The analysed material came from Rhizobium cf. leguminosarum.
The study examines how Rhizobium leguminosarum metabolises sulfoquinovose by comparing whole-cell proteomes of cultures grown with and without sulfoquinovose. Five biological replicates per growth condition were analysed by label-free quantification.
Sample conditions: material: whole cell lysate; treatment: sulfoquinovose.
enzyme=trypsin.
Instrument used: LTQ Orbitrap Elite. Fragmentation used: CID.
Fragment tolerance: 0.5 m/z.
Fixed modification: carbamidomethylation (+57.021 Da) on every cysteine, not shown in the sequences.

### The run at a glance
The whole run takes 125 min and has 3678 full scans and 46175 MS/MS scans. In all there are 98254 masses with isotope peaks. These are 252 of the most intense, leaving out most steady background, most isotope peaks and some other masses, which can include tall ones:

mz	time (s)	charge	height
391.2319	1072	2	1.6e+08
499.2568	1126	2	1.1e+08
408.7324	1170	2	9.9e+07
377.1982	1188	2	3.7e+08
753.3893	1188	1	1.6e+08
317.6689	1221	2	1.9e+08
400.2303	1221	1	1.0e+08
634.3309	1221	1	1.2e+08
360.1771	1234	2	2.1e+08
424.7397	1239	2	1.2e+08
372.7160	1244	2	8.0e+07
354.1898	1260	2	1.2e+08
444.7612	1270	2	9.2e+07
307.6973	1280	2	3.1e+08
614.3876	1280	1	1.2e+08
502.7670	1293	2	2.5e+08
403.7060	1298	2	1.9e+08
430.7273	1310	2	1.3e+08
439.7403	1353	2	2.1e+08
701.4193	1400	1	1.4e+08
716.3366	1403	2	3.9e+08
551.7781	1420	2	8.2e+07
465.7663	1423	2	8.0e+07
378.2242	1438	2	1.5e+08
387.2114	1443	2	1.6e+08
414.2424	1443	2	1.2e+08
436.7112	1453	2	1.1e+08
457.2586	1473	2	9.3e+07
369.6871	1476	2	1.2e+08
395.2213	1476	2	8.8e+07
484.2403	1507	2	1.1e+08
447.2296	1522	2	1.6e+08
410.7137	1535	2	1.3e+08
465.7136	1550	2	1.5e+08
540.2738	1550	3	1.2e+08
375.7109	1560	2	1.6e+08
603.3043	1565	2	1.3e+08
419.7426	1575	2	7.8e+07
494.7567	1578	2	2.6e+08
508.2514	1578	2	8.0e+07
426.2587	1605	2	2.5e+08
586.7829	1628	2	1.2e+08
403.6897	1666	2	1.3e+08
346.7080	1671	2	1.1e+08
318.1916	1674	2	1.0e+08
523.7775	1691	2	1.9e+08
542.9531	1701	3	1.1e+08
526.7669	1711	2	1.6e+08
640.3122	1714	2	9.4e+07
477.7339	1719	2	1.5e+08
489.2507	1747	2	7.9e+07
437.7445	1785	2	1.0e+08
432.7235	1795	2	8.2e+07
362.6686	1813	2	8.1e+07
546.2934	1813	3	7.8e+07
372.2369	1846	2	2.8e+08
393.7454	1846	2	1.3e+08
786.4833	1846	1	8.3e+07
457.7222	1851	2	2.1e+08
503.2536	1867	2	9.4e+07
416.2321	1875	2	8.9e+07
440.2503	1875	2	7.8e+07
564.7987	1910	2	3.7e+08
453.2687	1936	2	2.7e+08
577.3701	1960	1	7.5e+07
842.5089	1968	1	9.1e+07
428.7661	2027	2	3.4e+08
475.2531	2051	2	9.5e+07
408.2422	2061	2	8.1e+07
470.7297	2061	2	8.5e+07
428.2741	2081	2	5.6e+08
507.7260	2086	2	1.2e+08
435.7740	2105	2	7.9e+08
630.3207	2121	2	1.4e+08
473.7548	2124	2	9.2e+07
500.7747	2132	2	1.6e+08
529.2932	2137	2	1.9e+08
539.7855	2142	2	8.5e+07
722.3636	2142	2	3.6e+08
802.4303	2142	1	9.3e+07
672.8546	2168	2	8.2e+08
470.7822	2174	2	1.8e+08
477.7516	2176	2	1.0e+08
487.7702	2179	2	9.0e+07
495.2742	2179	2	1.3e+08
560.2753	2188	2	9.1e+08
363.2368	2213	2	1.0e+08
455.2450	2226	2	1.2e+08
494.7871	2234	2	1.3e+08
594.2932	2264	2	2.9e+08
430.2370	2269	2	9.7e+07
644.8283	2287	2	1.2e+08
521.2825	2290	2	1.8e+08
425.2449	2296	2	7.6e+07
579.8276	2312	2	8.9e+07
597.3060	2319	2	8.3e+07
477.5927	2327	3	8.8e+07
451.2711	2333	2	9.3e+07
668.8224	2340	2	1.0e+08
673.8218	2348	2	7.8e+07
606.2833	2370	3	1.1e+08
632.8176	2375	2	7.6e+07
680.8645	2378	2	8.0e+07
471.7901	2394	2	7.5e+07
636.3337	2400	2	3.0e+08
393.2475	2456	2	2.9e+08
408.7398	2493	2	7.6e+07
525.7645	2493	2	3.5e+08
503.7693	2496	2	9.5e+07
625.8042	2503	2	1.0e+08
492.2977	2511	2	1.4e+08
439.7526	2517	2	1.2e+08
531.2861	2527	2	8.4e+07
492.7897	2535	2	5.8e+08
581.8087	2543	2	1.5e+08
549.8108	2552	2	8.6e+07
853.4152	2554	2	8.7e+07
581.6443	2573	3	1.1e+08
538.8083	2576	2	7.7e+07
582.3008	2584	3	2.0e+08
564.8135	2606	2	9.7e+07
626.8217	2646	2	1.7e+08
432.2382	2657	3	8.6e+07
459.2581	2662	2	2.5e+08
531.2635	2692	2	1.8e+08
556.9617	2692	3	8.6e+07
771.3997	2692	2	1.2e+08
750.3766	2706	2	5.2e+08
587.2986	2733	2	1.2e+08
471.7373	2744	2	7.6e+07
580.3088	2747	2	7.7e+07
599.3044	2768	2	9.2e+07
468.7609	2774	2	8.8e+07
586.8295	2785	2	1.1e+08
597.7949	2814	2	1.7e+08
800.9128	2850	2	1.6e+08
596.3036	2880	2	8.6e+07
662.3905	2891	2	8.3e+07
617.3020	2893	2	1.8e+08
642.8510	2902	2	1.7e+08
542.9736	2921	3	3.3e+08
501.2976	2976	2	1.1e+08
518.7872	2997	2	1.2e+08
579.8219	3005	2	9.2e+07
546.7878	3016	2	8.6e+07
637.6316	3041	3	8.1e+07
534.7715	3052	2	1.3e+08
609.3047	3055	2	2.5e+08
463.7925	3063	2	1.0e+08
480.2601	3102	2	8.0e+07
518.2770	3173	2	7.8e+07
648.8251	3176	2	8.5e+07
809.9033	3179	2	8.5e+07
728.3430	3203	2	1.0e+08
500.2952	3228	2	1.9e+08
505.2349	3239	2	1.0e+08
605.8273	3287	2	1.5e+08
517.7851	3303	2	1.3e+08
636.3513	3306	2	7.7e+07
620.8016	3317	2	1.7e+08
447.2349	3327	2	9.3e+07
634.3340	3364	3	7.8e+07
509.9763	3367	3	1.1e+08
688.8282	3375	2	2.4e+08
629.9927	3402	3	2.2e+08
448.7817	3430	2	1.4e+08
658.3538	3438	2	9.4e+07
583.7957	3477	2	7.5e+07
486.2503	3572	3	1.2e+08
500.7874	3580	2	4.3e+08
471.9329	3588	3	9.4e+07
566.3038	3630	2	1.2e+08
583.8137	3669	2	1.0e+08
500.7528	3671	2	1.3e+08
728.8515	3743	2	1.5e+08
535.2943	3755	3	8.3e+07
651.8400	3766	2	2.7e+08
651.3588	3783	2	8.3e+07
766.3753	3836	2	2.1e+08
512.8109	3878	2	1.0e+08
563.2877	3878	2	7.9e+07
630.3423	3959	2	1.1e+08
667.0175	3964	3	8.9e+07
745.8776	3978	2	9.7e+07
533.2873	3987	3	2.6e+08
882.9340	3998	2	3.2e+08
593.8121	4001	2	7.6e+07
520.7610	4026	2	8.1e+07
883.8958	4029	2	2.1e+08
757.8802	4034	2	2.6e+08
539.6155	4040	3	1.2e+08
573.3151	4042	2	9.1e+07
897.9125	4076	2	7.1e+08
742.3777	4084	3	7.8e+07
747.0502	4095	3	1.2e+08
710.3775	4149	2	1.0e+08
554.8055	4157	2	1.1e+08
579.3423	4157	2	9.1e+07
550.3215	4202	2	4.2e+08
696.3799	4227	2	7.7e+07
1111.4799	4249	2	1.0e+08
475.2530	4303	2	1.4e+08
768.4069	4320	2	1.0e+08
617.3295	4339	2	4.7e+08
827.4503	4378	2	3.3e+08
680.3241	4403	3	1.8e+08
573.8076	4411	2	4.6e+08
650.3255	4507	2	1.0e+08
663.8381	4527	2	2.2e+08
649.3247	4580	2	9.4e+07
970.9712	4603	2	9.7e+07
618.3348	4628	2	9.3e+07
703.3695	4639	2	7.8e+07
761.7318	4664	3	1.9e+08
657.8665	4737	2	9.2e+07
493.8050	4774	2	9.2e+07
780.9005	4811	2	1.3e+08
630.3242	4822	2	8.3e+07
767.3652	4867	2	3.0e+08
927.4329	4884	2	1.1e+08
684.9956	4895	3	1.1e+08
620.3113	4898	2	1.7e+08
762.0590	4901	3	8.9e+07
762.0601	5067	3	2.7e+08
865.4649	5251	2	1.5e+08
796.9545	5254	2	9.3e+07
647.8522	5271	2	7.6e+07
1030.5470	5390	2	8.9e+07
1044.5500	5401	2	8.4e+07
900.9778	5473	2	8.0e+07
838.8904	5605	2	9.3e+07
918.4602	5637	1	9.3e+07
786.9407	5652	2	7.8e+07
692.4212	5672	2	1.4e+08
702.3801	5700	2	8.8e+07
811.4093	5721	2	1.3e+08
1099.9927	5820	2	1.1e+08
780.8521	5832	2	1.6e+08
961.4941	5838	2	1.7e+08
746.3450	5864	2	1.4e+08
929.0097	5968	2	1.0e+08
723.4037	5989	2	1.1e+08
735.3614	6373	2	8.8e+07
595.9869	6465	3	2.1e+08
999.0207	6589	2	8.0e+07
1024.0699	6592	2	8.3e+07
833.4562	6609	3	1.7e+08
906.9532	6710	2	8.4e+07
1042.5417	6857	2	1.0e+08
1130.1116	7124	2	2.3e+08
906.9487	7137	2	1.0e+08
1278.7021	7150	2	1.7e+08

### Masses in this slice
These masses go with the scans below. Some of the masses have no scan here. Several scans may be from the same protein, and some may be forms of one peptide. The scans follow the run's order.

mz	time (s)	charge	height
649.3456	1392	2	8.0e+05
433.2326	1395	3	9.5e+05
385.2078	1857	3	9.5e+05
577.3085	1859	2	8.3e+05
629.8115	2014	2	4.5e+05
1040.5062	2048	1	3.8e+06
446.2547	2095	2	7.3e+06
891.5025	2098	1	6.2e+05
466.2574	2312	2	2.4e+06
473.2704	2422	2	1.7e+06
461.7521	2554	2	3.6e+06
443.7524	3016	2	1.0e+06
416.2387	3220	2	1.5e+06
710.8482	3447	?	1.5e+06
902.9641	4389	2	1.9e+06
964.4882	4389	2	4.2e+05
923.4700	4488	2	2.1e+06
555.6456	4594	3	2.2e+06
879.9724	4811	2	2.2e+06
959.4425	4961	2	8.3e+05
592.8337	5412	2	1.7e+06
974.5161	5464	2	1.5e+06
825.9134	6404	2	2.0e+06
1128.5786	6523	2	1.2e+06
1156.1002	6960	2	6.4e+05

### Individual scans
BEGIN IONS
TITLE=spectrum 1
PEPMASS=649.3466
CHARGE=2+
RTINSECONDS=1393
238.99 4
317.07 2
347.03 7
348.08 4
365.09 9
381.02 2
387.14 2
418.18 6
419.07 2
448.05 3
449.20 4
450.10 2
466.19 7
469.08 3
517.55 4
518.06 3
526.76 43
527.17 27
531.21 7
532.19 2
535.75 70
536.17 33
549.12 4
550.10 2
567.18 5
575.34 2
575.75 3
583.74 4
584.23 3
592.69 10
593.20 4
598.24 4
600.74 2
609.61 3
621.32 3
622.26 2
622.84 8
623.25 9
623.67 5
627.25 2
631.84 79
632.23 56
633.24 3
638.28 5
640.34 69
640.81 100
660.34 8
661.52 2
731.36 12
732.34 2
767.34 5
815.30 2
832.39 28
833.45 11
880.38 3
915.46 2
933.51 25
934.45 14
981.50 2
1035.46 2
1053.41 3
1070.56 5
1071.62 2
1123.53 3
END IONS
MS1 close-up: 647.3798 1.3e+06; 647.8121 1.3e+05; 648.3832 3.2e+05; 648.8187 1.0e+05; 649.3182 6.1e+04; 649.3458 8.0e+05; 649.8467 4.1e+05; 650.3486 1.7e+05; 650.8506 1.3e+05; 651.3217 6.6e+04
Best candidate: LNHTTAELTAAR
Reliability: very strong
Peak identities:
  535.75 y(10)(2+)
  640.34 prec-H2O(2+)
  526.76 b(10)(2+) or y(10)-H2O(2+)
  832.39 y(8)
  933.51 y(9)
  934.45 y(9) iso1
  731.36 y(7)
  833.45 y(8) iso1
  592.69 y(11)(2+)
  365.09 b(3)
  660.34 y(6)
  531.21 y(5)
  466.19 b(4)
  418.18 y(4)
  567.18 b(5)
  1070.56 y(10)
  638.28 b(6)
  767.34 b(7)
  449.20 b(4)-NH3
  1053.41 y(10)-NH3
  621.32 b(6)-NH3
  880.38 b(8)
  1123.53 b(11)
  981.50 b(9)
  532.19 y(5) iso1
  815.30 y(8)-NH3
  317.07 y(3)
  732.34 y(7) iso1
  915.46 y(9)-H2O
  661.52 y(6) iso1
  1035.46 b(10)-NH3
  419.07 y(4) iso1
  1071.62 y(10) iso1

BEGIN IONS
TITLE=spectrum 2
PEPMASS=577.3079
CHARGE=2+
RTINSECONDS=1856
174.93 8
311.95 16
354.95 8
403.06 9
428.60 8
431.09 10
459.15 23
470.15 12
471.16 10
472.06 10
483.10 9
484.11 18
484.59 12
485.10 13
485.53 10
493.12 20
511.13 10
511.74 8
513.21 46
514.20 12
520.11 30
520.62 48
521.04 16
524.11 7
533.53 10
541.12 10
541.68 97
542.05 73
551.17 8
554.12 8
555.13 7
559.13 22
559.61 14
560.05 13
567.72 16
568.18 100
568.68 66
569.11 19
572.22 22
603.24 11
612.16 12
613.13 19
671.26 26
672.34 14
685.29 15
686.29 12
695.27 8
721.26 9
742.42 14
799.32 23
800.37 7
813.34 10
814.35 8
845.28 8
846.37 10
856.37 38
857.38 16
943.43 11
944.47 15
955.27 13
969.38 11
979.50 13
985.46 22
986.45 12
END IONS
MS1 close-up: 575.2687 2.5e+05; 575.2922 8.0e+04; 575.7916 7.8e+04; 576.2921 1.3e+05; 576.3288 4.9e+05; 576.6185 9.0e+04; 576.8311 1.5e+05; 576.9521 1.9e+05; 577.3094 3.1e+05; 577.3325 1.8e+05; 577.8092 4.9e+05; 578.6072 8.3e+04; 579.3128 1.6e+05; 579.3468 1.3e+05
Best candidate: APEGGAVLFHR
Reliability: very strong
Peak identities:
  568.18 prec-H2O(2+)
  541.68 y(10)(2+)
  856.37 y(8)
  671.26 y(5)
  799.32 y(7)
  459.15 y(3)
  985.46 y(9)
  572.22 y(4)
  857.38 y(8) iso1
  311.95 y(2)
  742.42 y(6)
  672.34 y(5) iso1
  979.50 b(10)
  986.45 y(9) iso1
  483.10 b(6)
  695.27 b(8)
  174.93 y(1)
  354.95 b(4)
  428.60 y(8)(2+)
  800.37 y(7) iso1

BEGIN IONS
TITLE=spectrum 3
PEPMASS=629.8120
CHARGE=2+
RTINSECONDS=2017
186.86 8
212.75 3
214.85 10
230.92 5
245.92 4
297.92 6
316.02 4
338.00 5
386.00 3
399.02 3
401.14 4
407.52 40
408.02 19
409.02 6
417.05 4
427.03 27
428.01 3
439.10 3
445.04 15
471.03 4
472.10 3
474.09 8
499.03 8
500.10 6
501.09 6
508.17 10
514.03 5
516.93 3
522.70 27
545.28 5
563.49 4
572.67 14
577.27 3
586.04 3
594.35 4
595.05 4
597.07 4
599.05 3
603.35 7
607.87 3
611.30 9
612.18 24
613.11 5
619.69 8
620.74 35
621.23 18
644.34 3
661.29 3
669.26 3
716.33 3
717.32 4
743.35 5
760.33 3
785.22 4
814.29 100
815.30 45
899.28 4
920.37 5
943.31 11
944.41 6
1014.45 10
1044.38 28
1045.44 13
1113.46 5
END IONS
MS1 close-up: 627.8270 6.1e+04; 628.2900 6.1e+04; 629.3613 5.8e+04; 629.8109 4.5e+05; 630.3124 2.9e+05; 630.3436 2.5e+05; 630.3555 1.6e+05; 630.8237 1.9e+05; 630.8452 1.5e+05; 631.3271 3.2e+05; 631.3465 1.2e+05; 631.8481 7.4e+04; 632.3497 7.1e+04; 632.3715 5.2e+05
Best candidate: TITEPGWNNAR
Reliability: very strong
Peak identities:
  814.29 y(7)
  815.30 y(7) iso1
  407.52 y(7)(2+)
  620.74 prec-H2O(2+)
  1044.38 y(9)
  427.03 b(4)-H2O
  522.70 y(9)(2+)
  445.04 b(4)
  1045.44 y(9) iso1
  943.31 y(8)
  474.09 y(4)
  944.41 y(8) iso1
  899.28 b(8)
  417.05 a(4)
  785.22 b(7)
  316.02 b(3)
  717.32 y(6)
  245.92 y(2)
  599.05 b(6)
  428.01 b(4)-H2O iso1

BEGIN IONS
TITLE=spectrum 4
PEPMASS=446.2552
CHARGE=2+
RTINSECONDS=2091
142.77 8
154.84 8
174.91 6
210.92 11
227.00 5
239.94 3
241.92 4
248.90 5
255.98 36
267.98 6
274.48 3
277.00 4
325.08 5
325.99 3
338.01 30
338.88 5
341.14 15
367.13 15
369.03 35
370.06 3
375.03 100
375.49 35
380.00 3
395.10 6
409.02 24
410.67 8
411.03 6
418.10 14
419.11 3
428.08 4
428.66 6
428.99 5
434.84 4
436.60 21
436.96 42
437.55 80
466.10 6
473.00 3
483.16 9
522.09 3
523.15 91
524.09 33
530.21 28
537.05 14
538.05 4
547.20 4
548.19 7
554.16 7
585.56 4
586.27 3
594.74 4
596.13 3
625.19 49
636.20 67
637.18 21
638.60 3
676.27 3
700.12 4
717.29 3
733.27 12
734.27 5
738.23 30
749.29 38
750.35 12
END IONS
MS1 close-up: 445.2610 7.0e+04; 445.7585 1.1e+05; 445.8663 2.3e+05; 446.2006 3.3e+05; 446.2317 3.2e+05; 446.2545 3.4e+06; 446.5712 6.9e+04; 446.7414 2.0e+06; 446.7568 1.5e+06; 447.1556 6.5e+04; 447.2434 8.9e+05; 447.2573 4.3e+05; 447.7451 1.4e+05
Best candidate: AALLNAYR
Reliability: very strong
Peak identities:
  375.03 y(6)(2+)
  523.15 y(4)
  636.20 y(5)
  436.96 prec-H2O(2+)
  749.29 y(6)
  255.98 b(3)
  369.03 b(4)
  524.09 y(4) iso1
  338.01 y(2)
  409.02 y(3)
  637.18 y(5) iso1
  341.14 a(4)
  750.35 y(6) iso1
  483.16 b(5)
  554.16 b(6)
  466.10 b(5)-NH3
  174.91 y(1)
  370.06 b(4) iso1
  717.29 b(7)

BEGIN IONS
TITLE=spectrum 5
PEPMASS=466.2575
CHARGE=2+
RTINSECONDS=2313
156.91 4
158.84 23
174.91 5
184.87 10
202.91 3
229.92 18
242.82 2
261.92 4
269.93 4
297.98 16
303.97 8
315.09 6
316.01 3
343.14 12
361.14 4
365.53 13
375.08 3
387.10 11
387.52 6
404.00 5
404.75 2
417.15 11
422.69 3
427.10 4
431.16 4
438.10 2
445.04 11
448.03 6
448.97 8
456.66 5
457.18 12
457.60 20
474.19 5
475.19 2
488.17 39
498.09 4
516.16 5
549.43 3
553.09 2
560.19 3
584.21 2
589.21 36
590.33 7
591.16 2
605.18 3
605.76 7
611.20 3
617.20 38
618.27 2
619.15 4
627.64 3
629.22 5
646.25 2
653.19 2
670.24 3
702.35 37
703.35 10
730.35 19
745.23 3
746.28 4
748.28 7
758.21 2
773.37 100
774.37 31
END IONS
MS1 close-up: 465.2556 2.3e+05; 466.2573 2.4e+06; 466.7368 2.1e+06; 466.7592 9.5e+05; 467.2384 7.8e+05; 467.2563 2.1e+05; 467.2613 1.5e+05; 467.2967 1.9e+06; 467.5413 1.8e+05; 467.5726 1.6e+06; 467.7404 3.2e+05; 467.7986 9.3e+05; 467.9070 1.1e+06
Best candidate: SAALDIVDK
Reliability: moderate
Also possible: SAAIDIVDK (very weak)
The sequence fits with Ile and with Leu.
Peak identities under the best match:
  773.37 y(7)
  702.35 y(6)
  589.21 y(5)
  774.37 y(7) iso1
  229.92 b(3)
  343.14 b(4)
  387.10 y(7)(2+)
  703.35 y(6) iso1
  590.33 y(5) iso1
  315.09 a(4)
  474.19 y(4)
  361.14 y(3)
  422.69 y(8)(2+)
  670.24 b(7)
  475.19 y(4) iso1

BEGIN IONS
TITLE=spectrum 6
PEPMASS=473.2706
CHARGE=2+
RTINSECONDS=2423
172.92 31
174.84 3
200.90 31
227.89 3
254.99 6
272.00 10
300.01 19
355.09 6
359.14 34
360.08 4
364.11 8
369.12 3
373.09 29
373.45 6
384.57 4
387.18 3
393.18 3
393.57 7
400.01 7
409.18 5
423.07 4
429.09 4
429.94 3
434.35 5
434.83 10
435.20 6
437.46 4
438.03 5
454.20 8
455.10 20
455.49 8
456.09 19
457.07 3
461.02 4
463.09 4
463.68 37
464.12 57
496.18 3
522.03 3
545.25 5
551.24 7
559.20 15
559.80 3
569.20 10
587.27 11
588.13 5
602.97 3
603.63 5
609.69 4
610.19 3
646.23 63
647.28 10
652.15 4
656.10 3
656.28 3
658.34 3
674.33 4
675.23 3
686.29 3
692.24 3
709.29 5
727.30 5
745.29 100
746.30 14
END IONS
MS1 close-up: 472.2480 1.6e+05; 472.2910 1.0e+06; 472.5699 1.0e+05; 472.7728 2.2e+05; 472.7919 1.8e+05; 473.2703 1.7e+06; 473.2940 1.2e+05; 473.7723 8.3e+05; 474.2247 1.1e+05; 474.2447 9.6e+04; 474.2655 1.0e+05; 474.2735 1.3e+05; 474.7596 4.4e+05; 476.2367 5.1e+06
Best candidate: SIVSSLSPR
Reliability: weak
Also possible: SIVSSISPR (weak)
The sequence fits with Ile and with Leu.
Peak identities under the best match:
  745.29 y(7)
  646.23 y(6)
  464.12 prec-H2O(2+)
  359.14 y(3)
  200.90 b(2)
  172.92 a(2)
  373.09 y(7)(2+)
  455.10 y(4)-NH3
  300.01 b(3)
  559.20 y(5)
  746.30 y(7) iso1
  587.27 b(6)
  272.00 y(2) or a(3)
  569.20 b(6)-H2O
  647.28 y(6) iso1
  454.20 y(4)-H2O
  254.99 y(2)-NH3
  588.13 b(6) iso1
  727.30 y(7)-H2O
  674.33 b(7)
  360.08 y(3) iso1
  387.18 b(4)
  369.12 b(4)-H2O
  656.28 b(7)-H2O

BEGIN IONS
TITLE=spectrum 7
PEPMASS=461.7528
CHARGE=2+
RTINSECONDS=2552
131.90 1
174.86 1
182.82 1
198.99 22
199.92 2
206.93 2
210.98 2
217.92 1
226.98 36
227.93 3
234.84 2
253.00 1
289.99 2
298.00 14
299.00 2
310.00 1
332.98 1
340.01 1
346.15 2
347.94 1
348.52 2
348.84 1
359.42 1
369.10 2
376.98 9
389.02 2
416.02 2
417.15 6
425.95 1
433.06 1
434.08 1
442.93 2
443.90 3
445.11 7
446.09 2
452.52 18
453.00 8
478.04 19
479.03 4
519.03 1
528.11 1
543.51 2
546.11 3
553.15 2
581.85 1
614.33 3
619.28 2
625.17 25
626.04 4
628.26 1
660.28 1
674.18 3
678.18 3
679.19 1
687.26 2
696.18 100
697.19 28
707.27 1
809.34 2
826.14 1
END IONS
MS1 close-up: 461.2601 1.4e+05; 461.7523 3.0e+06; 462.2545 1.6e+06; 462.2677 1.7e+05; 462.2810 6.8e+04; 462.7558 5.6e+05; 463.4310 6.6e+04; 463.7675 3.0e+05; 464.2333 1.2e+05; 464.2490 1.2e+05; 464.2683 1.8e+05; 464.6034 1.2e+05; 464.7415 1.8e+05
Best candidate: LLAFTSDR
Reliability: very strong
Peak identities:
  696.18 y(6)
  226.98 b(2)
  697.19 y(6) iso1
  625.17 y(5)
  198.99 a(2)
  478.04 y(4)
  452.52 prec-H2O(2+)
  298.00 b(3)
  376.98 y(3)
  445.11 b(4)
  417.15 a(4)
  479.03 y(4) iso1
  626.04 y(5) iso1
  678.18 y(6)-H2O
  546.11 b(5)
  446.09 b(4) iso1
  809.34 y(7)
  679.19 y(6)-H2O iso1

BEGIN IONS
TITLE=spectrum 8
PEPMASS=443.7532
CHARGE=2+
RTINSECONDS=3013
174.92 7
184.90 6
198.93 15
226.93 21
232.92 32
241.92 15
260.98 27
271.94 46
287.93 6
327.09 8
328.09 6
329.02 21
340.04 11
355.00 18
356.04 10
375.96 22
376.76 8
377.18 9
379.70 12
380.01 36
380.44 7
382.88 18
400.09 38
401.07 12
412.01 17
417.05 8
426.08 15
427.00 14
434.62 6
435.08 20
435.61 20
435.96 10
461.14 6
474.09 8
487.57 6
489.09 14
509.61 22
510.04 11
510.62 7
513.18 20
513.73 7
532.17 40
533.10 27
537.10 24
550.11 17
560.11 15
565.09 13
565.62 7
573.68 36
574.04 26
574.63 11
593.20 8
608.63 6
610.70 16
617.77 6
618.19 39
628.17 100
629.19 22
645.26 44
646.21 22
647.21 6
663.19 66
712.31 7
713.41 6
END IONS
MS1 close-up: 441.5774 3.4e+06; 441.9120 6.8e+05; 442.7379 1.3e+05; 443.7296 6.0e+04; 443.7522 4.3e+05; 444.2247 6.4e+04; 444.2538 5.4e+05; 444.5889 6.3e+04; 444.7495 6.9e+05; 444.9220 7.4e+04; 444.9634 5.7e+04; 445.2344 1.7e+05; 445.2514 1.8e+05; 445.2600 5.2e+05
Best candidate: AGLIDEIR
Reliability: strong
Peak identities:
  645.26 y(5)
  532.17 y(4)
  380.01 y(6)(2+)
  646.21 y(5) iso1
  355.00 b(4)
  241.92 b(3)
  417.05 y(3)
  174.92 y(1)
  712.31 b(7)
  287.93 y(2)
  434.62 prec-H2O(2+)

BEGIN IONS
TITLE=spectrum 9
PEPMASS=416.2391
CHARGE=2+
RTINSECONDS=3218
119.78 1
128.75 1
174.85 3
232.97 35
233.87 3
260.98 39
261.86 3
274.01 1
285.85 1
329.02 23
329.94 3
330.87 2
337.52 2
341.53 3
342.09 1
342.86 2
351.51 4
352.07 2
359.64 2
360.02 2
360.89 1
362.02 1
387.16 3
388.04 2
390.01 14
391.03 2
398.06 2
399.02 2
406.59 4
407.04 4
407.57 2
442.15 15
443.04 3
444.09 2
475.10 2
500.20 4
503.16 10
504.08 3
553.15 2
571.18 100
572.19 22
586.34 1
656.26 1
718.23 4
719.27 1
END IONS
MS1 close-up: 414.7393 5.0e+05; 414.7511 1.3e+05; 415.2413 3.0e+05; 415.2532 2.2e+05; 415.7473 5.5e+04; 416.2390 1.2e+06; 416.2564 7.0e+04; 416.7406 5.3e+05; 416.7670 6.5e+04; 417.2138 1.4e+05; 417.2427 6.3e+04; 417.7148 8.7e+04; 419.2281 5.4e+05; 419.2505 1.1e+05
Best candidate: LFELPGR
Reliability: very strong
Peak identities:
  571.18 y(5)
  260.98 b(2)
  232.97 a(2)
  329.02 y(3)
  572.19 y(5) iso1
  442.15 y(4)
  390.01 b(3)
  503.16 b(4)
  407.04 prec-H2O(2+)
  718.23 y(6)
  443.04 y(4) iso1
  174.85 y(1)
  504.08 b(4) iso1
  359.64 y(6)(2+)
  391.03 b(3) iso1
  719.27 y(6) iso1

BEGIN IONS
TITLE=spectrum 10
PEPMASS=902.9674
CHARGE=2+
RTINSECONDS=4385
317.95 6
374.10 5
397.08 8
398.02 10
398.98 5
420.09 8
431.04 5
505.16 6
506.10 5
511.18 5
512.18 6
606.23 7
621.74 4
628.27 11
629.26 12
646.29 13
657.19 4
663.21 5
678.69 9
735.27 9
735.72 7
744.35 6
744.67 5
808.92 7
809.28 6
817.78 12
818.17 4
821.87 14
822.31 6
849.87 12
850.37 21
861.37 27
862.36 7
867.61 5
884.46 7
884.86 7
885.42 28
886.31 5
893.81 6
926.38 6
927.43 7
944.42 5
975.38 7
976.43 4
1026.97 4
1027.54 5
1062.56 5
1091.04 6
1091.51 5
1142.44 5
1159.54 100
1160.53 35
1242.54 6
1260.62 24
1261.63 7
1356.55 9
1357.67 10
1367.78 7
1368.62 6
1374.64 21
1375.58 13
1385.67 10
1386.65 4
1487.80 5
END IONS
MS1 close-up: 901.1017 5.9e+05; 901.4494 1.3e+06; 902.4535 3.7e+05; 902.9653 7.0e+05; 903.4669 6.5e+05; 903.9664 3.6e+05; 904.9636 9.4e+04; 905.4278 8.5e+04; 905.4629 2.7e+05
Best candidate: GIFINTPSNPTGWTATK
Reliability: moderate
Also possible: GLFINTPSNPTGWTATK (very weak)
The sequence fits with Ile and with Leu.
Peak identities under the best match:
  1159.54 y(11)
  1160.53 y(11) iso1
  861.37 y(8)
  1260.62 y(12)
  1374.64 y(13)
  1375.58 y(13) iso1
  646.29 b(6)
  817.78 y(15)(2+)
  629.26 b(6)-NH3
  628.27 b(6)-H2O
  1357.67 a(13) or y(13)-NH3
  1385.67 b(13)
  1356.55 y(13)-H2O
  420.09 y(4)
  1261.63 y(12) iso1
  927.43 b(9)-NH3
  975.38 y(9)
  862.36 y(8) iso1
  606.23 y(5)
  1367.78 b(13)-H2O
  744.35 y(14)(2+)
  1242.54 y(12)-H2O
  926.38 b(9)-H2O
  944.42 b(9)
  1062.56 y(10)
  1487.80 y(14)
  663.21 y(6)
  976.43 y(9) iso1
  1386.65 b(13) iso1

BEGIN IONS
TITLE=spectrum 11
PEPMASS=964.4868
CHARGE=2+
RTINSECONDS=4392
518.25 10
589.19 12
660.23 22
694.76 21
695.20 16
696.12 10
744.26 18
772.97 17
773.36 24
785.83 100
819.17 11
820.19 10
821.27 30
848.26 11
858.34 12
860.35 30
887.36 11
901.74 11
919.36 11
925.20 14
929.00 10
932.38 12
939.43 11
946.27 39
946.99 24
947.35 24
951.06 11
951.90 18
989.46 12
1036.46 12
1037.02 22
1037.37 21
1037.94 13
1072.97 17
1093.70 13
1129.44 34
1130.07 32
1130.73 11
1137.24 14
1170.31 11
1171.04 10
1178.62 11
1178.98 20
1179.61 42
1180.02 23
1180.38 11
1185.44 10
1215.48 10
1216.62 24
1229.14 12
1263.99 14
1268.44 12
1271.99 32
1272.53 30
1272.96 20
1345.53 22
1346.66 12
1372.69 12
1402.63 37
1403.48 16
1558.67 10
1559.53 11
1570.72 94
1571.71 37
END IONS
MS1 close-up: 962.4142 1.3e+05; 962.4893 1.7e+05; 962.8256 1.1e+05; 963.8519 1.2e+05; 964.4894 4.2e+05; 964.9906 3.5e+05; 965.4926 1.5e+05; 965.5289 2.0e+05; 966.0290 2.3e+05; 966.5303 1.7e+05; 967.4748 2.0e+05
Best candidate: GQTAPAGENLESIAALTER
Reliability: very strong
Peak identities:
  785.83 y(15)(2+)
  1570.72 y(15)
  1571.71 y(15) iso1
  1402.63 y(13)
  821.27 y(16)(2+)
  860.35 y(8)
  773.36 y(7)
  1216.62 y(11)
  1345.53 y(12)
  660.23 y(6)
  1403.48 y(13) iso1
  695.20 b(8)-NH3
  989.46 y(9)
  589.19 y(5)
  1268.44 b(13)
  1346.66 y(12) iso1
  939.43 b(10)
  518.25 y(4)

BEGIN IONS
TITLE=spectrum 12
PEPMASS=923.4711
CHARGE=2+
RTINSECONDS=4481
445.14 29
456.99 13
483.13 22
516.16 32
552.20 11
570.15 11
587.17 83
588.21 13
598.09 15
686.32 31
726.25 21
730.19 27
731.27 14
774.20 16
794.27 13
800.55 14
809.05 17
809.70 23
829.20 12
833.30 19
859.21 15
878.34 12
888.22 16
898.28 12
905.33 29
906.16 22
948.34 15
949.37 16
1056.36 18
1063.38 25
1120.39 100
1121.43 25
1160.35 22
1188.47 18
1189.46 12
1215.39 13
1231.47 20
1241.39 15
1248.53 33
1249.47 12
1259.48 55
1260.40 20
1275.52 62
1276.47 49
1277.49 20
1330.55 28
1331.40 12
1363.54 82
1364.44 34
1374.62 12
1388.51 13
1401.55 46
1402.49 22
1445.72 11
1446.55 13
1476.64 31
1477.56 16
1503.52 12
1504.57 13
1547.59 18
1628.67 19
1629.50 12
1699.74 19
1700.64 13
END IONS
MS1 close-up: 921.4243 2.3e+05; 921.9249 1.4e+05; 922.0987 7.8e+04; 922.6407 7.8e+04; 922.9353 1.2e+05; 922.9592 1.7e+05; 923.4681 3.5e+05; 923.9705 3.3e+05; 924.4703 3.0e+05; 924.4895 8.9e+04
Best candidate: GAVAALDQGDDFVAANIAK
Reliability: very strong
Peak identities:
  1120.39 y(11)
  587.17 y(6)
  1363.54 y(13)
  1259.48 b(13)
  1401.55 b(15)
  1364.44 y(13) iso1
  1248.53 y(12)
  516.16 y(5)
  1476.64 y(14)
  686.32 y(7)
  445.14 y(4)
  1330.55 b(14)
  1121.43 y(11) iso1
  1063.38 y(10)
  809.70 y(16)(2+)
  1402.49 b(15) iso1
  483.13 b(6)
  1160.35 b(12)
  726.25 b(8)
  1231.47 y(12)-NH3 or a(13)
  1260.40 b(13) iso1
  833.30 y(8)
  1628.67 b(17)
  1699.74 b(18)
  1547.59 y(15)
  1477.56 y(14) iso1
  774.20 y(15)(2+)
  1241.39 b(13)-H2O
  598.09 b(7)
  948.34 y(9)
  588.21 y(6) iso1
  1700.64 b(18) iso1
  1629.50 b(17) iso1
  898.28 b(10)
  1331.40 b(14) iso1
  1249.47 y(12) iso1
  570.15 a(7) or y(6)-NH3

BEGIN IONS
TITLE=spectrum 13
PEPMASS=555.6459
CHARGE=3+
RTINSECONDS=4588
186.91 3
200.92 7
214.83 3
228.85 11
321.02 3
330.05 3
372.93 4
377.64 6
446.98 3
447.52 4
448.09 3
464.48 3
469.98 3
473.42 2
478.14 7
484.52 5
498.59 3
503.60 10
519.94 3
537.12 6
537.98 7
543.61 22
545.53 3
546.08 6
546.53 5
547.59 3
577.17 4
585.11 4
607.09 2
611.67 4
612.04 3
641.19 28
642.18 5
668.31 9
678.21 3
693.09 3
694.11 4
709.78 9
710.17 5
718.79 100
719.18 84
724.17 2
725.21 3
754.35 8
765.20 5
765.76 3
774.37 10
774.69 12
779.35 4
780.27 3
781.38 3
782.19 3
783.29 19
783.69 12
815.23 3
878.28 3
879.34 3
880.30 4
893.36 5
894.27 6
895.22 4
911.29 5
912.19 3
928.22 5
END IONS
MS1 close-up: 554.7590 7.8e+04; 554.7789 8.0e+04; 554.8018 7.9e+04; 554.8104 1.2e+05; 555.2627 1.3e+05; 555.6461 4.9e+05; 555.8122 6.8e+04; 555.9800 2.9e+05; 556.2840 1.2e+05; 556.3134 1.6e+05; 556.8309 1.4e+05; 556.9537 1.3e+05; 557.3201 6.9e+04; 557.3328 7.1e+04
Best candidate: VETLKPDGAIYAFLK
Reliability: moderate
Also possible: VETLKPDGALYAFLK (very weak)
The sequence fits with Ile and with Leu.
Peak identities under the best match:
  718.79 y(13)(2+)
  641.19 y(5)
  783.69 y(14)(2+)
  228.85 b(2)
  503.60 b(10)-H2O(2+)
  774.37 y(14)-H2O(2+)
  668.31 b(6)
  709.78 y(13)-H2O(2+)
  754.35 y(6)
  478.14 y(4)
  911.29 b(9)
  642.18 y(5) iso1
  893.36 b(9)-H2O
  611.67 y(11)(2+)
  912.19 b(9) iso1
  330.05 b(3)

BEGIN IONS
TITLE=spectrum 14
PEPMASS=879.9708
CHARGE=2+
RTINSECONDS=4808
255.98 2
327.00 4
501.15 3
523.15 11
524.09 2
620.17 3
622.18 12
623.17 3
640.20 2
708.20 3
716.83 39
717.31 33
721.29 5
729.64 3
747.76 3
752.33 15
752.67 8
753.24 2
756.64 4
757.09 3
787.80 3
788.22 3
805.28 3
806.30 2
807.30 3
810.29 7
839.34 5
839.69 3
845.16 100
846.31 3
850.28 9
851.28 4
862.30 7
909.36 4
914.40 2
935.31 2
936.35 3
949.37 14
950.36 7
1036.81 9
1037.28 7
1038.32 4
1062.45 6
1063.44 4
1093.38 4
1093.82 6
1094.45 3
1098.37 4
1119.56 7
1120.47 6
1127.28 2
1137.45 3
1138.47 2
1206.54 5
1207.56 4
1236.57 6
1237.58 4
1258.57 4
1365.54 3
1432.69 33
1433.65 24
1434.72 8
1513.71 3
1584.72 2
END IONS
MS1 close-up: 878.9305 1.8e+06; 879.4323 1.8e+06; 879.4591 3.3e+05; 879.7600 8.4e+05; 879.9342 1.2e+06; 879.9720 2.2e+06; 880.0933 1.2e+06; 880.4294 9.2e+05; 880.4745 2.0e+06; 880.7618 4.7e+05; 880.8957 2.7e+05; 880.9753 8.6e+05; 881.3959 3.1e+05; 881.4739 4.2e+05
Best candidate: ALAAPESGIVEVVNYAR
Reliability: very strong
Peak identities:
  716.83 y(13)(2+)
  1432.69 y(13)
  1433.65 y(13) iso1
  752.33 y(14)(2+)
  949.37 y(8)
  622.18 y(5) or b(7)-H2O
  523.15 y(4)
  850.28 y(7)
  810.29 b(9)
  950.36 y(8) iso1
  1236.57 b(13)
  1062.45 y(9)
  1206.54 y(11)
  721.29 y(6)
  1237.58 b(13) iso1
  1063.44 y(9) iso1
  851.28 y(7) iso1
  1207.56 y(11) iso1
  327.00 b(4)
  909.36 b(10)
  1137.45 b(12)
  787.80 y(15)(2+)
  1513.71 b(15)
  524.09 y(4) iso1
  640.20 b(7)
  255.98 b(3)
  1584.72 b(16)
  1138.47 b(12) iso1

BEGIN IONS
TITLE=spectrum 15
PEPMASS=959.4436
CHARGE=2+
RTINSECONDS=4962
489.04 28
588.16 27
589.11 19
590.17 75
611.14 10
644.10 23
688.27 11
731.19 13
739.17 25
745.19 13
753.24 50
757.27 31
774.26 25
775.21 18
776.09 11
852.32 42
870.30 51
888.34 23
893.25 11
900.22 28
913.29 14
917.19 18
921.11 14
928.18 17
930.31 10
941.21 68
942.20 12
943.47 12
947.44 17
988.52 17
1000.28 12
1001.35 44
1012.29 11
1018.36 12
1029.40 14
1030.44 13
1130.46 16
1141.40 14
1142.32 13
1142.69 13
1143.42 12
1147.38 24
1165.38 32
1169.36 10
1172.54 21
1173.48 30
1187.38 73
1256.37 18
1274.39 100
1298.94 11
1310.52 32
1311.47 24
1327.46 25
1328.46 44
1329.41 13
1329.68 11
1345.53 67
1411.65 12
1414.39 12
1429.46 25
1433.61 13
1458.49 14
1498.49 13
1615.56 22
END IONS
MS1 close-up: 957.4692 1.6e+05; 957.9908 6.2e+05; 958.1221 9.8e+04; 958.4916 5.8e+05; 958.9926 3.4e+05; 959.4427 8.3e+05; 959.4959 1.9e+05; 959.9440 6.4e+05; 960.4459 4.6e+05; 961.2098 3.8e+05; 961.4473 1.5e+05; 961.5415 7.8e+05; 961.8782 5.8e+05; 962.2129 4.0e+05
Best candidate: AAMDALASGETFYTWQR
Reliability: very strong
Peak identities:
  1274.39 y(10)
  590.17 y(4)
  1187.38 y(9)
  1345.53 y(11)
  753.24 y(5)
  1328.46 b(13)
  1001.35 y(7)
  1165.38 b(12)
  1310.52 b(13)-H2O
  900.22 y(6)
  489.04 y(3)
  1327.46 y(11)-H2O
  1429.46 b(14)
  1147.38 b(12)-H2O
  1311.47 b(13)-H2O iso1
  888.34 y(15)(2+)
  644.10 b(7)
  1615.56 b(15)
  917.19 b(10)
  1130.46 y(8)
  1458.49 y(12)
  1329.41 b(13) iso1
  731.19 b(8)
  1018.36 b(11)
  1000.28 b(11)-H2O
  1169.36 y(9)-H2O

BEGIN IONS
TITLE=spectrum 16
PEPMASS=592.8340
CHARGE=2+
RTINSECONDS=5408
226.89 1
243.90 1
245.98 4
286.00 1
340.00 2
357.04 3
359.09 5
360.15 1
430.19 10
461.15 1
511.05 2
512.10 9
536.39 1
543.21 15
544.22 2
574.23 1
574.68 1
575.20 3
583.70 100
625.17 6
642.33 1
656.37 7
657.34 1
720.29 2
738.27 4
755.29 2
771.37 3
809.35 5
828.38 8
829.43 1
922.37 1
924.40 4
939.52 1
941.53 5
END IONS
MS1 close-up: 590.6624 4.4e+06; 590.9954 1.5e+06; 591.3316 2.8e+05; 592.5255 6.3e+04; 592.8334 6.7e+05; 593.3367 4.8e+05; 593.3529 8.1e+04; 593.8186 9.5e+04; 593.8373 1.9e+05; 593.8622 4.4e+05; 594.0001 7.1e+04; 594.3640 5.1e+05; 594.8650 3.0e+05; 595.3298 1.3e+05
Best candidate: QDLGDILALAR
Reliability: moderate
Also possible: QDLGDLLALAR (very weak)
The sequence fits with Ile and with Leu.
Peak identities under the best match:
  583.70 prec-H2O(2+)
  543.21 y(5)
  430.19 y(4)
  512.10 b(5)-NH3
  828.38 y(8)
  656.37 y(6)
  625.17 b(6)-NH3
  809.35 b(8)-NH3
  941.53 y(9)
  359.09 y(3)
  738.27 b(7)-NH3
  245.98 y(2)
  924.40 y(9)-NH3
  771.37 y(7)
  357.04 b(3)
  511.05 b(5)-H2O
  755.29 b(7)
  544.22 y(5) iso1
  829.43 y(8) iso1
  657.34 y(6) iso1
  360.15 y(3) iso1

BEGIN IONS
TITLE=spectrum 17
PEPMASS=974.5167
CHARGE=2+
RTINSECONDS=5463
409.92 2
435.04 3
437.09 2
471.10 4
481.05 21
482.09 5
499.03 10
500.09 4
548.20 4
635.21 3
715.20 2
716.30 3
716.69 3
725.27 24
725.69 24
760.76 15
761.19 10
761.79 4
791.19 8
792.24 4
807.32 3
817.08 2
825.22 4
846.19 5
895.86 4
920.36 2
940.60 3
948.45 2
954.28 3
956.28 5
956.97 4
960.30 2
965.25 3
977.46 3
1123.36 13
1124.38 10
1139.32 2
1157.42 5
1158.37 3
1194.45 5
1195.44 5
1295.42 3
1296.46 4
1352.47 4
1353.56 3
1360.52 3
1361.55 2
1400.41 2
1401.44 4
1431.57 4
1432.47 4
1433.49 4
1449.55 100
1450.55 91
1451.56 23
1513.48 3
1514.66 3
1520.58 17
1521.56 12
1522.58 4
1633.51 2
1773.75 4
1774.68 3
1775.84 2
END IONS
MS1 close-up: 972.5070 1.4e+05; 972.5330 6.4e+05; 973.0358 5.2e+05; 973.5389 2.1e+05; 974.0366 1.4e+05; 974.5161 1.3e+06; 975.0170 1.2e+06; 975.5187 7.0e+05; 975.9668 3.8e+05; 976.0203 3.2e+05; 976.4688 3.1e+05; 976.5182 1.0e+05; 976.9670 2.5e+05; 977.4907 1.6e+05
Best candidate: TGVGLAPGTAFGQGGELFLR
Reliability: very strong
Peak identities:
  1449.55 y(14)
  1450.55 y(14) iso1
  725.27 y(14)(2+)
  481.05 b(6)-H2O
  1520.58 y(15)
  760.76 y(15)(2+)
  1123.36 y(10)
  1521.56 y(15) iso1
  499.03 b(6)
  1124.38 y(10) iso1
  791.19 y(7)
  1194.45 y(11)
  1157.42 b(13)
  1195.44 y(11) iso1
  471.10 a(6)
  548.20 y(4)
  1773.75 b(19)
  792.24 y(7) iso1
  1432.47 y(14)-NH3
  825.22 b(10)
  500.09 b(6) iso1
  1431.57 y(14)-H2O
  1433.49 y(14)-NH3 iso1
  1352.47 y(13)
  954.28 b(11)-H2O
  807.32 b(10)-H2O
  1774.68 b(19) iso1
  1353.56 y(13) iso1
  1295.42 y(12)
  1513.48 b(17)
  635.21 b(8)-H2O
  1158.37 b(13) iso1
  435.04 y(3)
  1514.66 b(17) iso1
  1139.32 b(13)-H2O
  1400.41 b(16)

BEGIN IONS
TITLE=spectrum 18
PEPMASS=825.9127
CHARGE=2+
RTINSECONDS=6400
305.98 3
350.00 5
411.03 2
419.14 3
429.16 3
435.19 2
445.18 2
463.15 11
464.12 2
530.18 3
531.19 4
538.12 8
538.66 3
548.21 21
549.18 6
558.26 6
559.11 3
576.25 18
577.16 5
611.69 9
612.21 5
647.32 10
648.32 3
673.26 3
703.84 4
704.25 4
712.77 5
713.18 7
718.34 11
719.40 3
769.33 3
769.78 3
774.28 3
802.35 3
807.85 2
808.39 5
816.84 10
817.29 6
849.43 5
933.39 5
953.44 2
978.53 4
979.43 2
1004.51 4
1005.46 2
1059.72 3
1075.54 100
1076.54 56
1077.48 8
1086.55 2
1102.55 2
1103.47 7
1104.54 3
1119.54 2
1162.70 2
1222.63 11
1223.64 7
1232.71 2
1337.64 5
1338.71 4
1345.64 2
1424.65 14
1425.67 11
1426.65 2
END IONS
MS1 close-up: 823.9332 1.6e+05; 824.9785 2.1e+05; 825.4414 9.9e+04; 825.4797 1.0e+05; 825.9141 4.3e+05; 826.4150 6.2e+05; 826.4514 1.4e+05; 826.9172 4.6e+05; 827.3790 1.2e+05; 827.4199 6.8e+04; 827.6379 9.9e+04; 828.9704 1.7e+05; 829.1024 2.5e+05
Best candidate: LLSDFPEMAVEIMR
Reliability: very strong
Peak identities:
  1075.54 y(9)
  1076.54 y(9) iso1
  548.21 y(4)
  576.25 b(5)
  1424.65 y(12)
  718.34 y(6)
  1222.63 y(10)
  1425.67 y(12) iso1
  816.84 prec-H2O(2+)
  647.32 y(5)
  611.69 y(10)(2+)
  538.12 y(9)(2+)
  1223.64 y(10) iso1
  1103.47 b(10)
  558.26 b(5)-H2O
  549.18 y(4) iso1
  712.77 y(12)(2+)
  1337.64 y(11)
  577.16 b(5) iso1
  933.39 b(8)
  849.43 y(7)
  1338.71 y(11) iso1
  978.53 y(8)
  1004.51 b(9)
  531.19 y(4)-NH3
  429.16 b(4)
  1104.54 b(10) iso1
  719.40 y(6) iso1
  648.32 y(5) iso1
  769.33 y(13)(2+)
  419.14 y(3)
  673.26 b(6)
  802.35 b(7)
  1232.71 b(11)
  979.43 y(8) iso1
  1005.46 b(9) iso1
  1345.64 b(12)

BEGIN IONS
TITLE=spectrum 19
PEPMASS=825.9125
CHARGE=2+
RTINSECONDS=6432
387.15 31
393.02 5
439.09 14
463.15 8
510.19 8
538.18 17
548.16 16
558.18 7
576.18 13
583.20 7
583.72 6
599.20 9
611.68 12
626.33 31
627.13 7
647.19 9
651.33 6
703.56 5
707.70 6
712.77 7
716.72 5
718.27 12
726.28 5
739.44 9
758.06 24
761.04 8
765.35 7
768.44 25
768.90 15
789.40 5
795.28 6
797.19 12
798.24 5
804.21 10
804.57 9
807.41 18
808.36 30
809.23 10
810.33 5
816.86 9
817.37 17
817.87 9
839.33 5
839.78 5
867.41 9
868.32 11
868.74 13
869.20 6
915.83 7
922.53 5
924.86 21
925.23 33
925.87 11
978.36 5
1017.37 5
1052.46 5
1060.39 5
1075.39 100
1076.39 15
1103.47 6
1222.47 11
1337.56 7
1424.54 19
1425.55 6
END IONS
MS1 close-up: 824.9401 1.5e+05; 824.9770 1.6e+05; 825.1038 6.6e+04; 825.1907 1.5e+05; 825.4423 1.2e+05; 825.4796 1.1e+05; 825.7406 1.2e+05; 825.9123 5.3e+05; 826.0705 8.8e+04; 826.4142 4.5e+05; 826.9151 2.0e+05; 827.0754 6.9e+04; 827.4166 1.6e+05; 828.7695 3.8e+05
Same precursor as scan 18. The peaks in common include scan 18's y(8), y(9), y(9)(2+), y(10), y(10)(2+), y(11), y(12) and y(12)(2+).
Best candidate: LLSDFPEMAVEIMR
Reliability: very strong
Peak identities:
  1075.39 y(9)
  1424.54 y(12)
  538.18 y(9)(2+)
  548.16 y(4)
  1076.39 y(9) iso1
  576.18 b(5)
  611.68 y(10)(2+)
  718.27 y(6)
  1222.47 y(10)
  647.19 y(5)
  816.86 prec-H2O(2+)
  1337.56 y(11)
  558.18 b(5)-H2O
  712.77 y(12)(2+)
  1425.55 y(12) iso1
  1103.47 b(10)
  978.36 y(8)

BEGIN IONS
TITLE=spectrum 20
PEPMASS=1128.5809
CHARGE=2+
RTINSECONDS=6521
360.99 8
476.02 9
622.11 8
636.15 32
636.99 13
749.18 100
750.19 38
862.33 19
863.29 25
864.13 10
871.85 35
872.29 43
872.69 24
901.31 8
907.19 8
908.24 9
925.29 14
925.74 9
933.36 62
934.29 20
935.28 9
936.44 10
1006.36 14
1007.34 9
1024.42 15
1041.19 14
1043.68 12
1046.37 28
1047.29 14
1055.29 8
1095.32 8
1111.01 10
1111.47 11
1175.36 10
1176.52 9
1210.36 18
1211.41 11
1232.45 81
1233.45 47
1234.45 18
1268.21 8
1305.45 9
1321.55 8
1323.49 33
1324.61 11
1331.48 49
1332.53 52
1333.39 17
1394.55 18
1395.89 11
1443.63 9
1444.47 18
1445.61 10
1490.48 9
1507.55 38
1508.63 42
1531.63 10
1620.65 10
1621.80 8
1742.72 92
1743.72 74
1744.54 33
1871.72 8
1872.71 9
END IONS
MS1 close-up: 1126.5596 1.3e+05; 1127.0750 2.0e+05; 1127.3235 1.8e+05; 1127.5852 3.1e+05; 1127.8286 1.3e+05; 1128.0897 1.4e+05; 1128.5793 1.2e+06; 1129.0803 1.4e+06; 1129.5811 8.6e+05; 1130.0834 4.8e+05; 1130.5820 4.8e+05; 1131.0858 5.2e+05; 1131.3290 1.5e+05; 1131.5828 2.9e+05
Best candidate: VADVEPNSIVGEIAILCDVSR
Reliability: very strong
Peak identities:
  749.18 y(6)
  1742.72 y(16)
  1232.45 y(11)
  1743.72 y(16) iso1
  933.36 y(8)
  1331.48 y(12)
  1233.45 y(11) iso1
  872.29 y(16)(2+)
  1508.63 b(15) iso1
  1507.55 b(15)
  750.19 y(6) iso1
  1323.49 b(13)
  636.15 y(5)
  1046.37 y(9)
  934.29 y(8) iso1
  862.33 y(7)
  1394.55 b(14)
  1210.36 b(12)
  1444.47 y(13)
  1024.42 b(10)
  1047.29 y(9) iso1
  1006.36 b(10)-H2O
  925.29 b(9)
  636.99 y(5) iso1
  1043.68 y(19)(2+)
  1211.41 b(12) iso1
  1324.61 b(13) iso1
  1175.36 y(10)
  1531.63 y(14)
  936.44 y(17)(2+)
  1445.61 y(13) iso1
  1620.65 b(16)
  1176.52 y(10) iso1
  908.24 b(9)-NH3
  1305.45 b(13)-H2O
  1872.71 y(17) iso1
  476.02 y(4)
  907.19 b(9)-H2O
  1621.80 b(16) iso1
  1871.72 y(17)
  360.99 y(3)

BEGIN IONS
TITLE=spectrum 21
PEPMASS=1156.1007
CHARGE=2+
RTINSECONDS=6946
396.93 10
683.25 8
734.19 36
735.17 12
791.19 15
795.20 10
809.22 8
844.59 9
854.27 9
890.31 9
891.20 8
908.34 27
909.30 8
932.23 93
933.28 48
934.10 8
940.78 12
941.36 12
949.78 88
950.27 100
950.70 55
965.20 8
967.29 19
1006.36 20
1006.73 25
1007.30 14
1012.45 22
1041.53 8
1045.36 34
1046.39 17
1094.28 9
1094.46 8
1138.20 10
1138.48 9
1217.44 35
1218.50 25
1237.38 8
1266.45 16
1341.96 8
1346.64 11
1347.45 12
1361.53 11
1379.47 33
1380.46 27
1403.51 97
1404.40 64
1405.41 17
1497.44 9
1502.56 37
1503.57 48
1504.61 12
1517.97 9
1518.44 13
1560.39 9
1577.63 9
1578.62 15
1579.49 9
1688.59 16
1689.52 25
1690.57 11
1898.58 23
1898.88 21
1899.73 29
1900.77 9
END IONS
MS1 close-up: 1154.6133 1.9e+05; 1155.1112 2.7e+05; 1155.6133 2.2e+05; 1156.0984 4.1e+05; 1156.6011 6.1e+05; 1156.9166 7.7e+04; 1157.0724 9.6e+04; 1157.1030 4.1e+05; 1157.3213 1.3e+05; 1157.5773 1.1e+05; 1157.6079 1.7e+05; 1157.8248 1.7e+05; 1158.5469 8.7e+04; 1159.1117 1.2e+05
Best candidate: EGLLPLWVGEGDLPTPDFISR
Reliability: very strong
Peak identities:
  950.27 y(17)(2+)
  1403.51 y(13)
  932.23 y(8)
  1404.40 y(13) iso1
  933.28 y(8) iso1
  1502.56 y(14)
  734.19 y(6)
  1217.44 y(11)
  1045.36 y(9)
  1379.47 b(13)
  1899.73 y(17) iso1
  908.34 b(8)
  1380.46 b(13) iso1
  1218.50 y(11) iso1
  1898.88 y(17)
  1006.36 y(18)(2+)
  1046.39 y(9) iso1
  1688.59 y(15)
  1266.45 b(12)
  791.19 b(7)-H2O
  940.78 y(17)-H2O(2+)
  735.17 y(6) iso1
  1361.53 b(13)-H2O
  890.31 b(8)-H2O
  1094.28 b(10)
  1577.63 b(15)
  909.30 b(8) iso1
  809.22 b(7)

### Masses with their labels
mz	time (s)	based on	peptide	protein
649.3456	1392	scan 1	LNHTTAELTAAR	Cyclic nucleotide-binding domain-containing protein (A0ABD7PI41)
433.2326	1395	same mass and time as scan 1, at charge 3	LNHTTAELTAAR	Cyclic nucleotide-binding domain-containing protein (A0ABD7PI41)
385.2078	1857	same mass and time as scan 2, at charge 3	APEGGAVLFHR	Peptidase M14 (A0A6P0B493)
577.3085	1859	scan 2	APEGGAVLFHR	Peptidase M14 (A0A6P0B493)
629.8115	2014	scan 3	TITEPGWNNAR	Dihydrofolate reductase (A0A7Y2W5Y5)
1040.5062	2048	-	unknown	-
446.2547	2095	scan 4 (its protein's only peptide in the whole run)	AALLNAYR	Uncharacterized protein (A0A154IPN8) (rests on one peptide)
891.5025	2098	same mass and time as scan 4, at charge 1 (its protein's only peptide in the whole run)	AALLNAYR	Uncharacterized protein (A0A154IPN8) (rests on one peptide)
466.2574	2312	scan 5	SAALDIVDK (I or L uncertain)	Aminotransferase (A0A7Y2W5T9)
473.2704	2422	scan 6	SIVSSLSPR (I or L uncertain)	Aminotransferase (A0A7Y2W5T9)
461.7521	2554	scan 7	LLAFTSDR	Cyclic nucleotide-binding domain-containing protein (A0ABD7PI41)
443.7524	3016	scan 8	AGLIDEIR	Dihydrofolate reductase (A0A7Y2W5Y5)
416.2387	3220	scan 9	LFELPGR	Peptidase M14 (A0A6P0B493)
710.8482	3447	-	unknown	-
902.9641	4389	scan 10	GIFINTPSNPTGWTATK (I or L uncertain)	Aminotransferase (A0A7Y2W5T9)
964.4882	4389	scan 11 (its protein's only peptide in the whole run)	GQTAPAGENLESIAALTER	dctB (rests on one peptide)
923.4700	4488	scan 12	GAVAALDQGDDFVAANIAK	Aminotransferase (A0A7Y2W5T9)
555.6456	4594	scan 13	VETLKPDGAIYAFLK (I or L uncertain)	Aminotransferase (A0A7Y2W5T9)
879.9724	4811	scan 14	ALAAPESGIVEVVNYAR	Aminotransferase (A0A7Y2W5T9)
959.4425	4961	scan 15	AAMDALASGETFYTWQR	a variant or close relative of Aminotransferase (A0A7Y2W5T9)
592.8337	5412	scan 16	QDLGDILALAR (I or L uncertain)	Aminotransferase (A0A7Y2W5T9)
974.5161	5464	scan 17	TGVGLAPGTAFGQGGELFLR	a variant or close relative of Aminotransferase (A0A7Y2W5T9)
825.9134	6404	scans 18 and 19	LLSDFPEMAVEIMR	Cyclic nucleotide-binding domain-containing protein (A0ABD7PI41)
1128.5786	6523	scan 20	VADVEPNSIVGEIAILCDVSR	Cyclic nucleotide-binding domain-containing protein (A0ABD7PI41)
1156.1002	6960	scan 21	EGLLPLWVGEGDLPTPDFISR	Aminotransferase (A0A7Y2W5T9)

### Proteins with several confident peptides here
- Scans 1, 7, 18, 19 and 20: 4 peptides of Cyclic nucleotide-binding domain-containing protein (ELI19_30955, A0ABD7PI41, Rhizobium leguminosarum). These scans cover residues 26-33, 73-93, 116-129 and 135-146 of its 155 residues.
- Scans 2 and 9: 2 peptides of Peptidase M14 (GR204_12090, A0A6P0B493, Rhizobium leguminosarum). These scans cover residues 206-212 and 272-282 of its 353 residues.
- Scans 3 and 8: 2 peptides of Dihydrofolate reductase (HLI17_15155, A0A7Y2W5Y5, Rhizobium laguerreae). These scans cover residues 87-97 and 132-139 of its 185 residues.
- Scans 5, 6, 10, 12, 13, 14, 15, 16, 17 and 21: 10 peptides of Aminotransferase (HLI17_15245, A0A7Y2W5T9, Rhizobium laguerreae) or of its close relatives.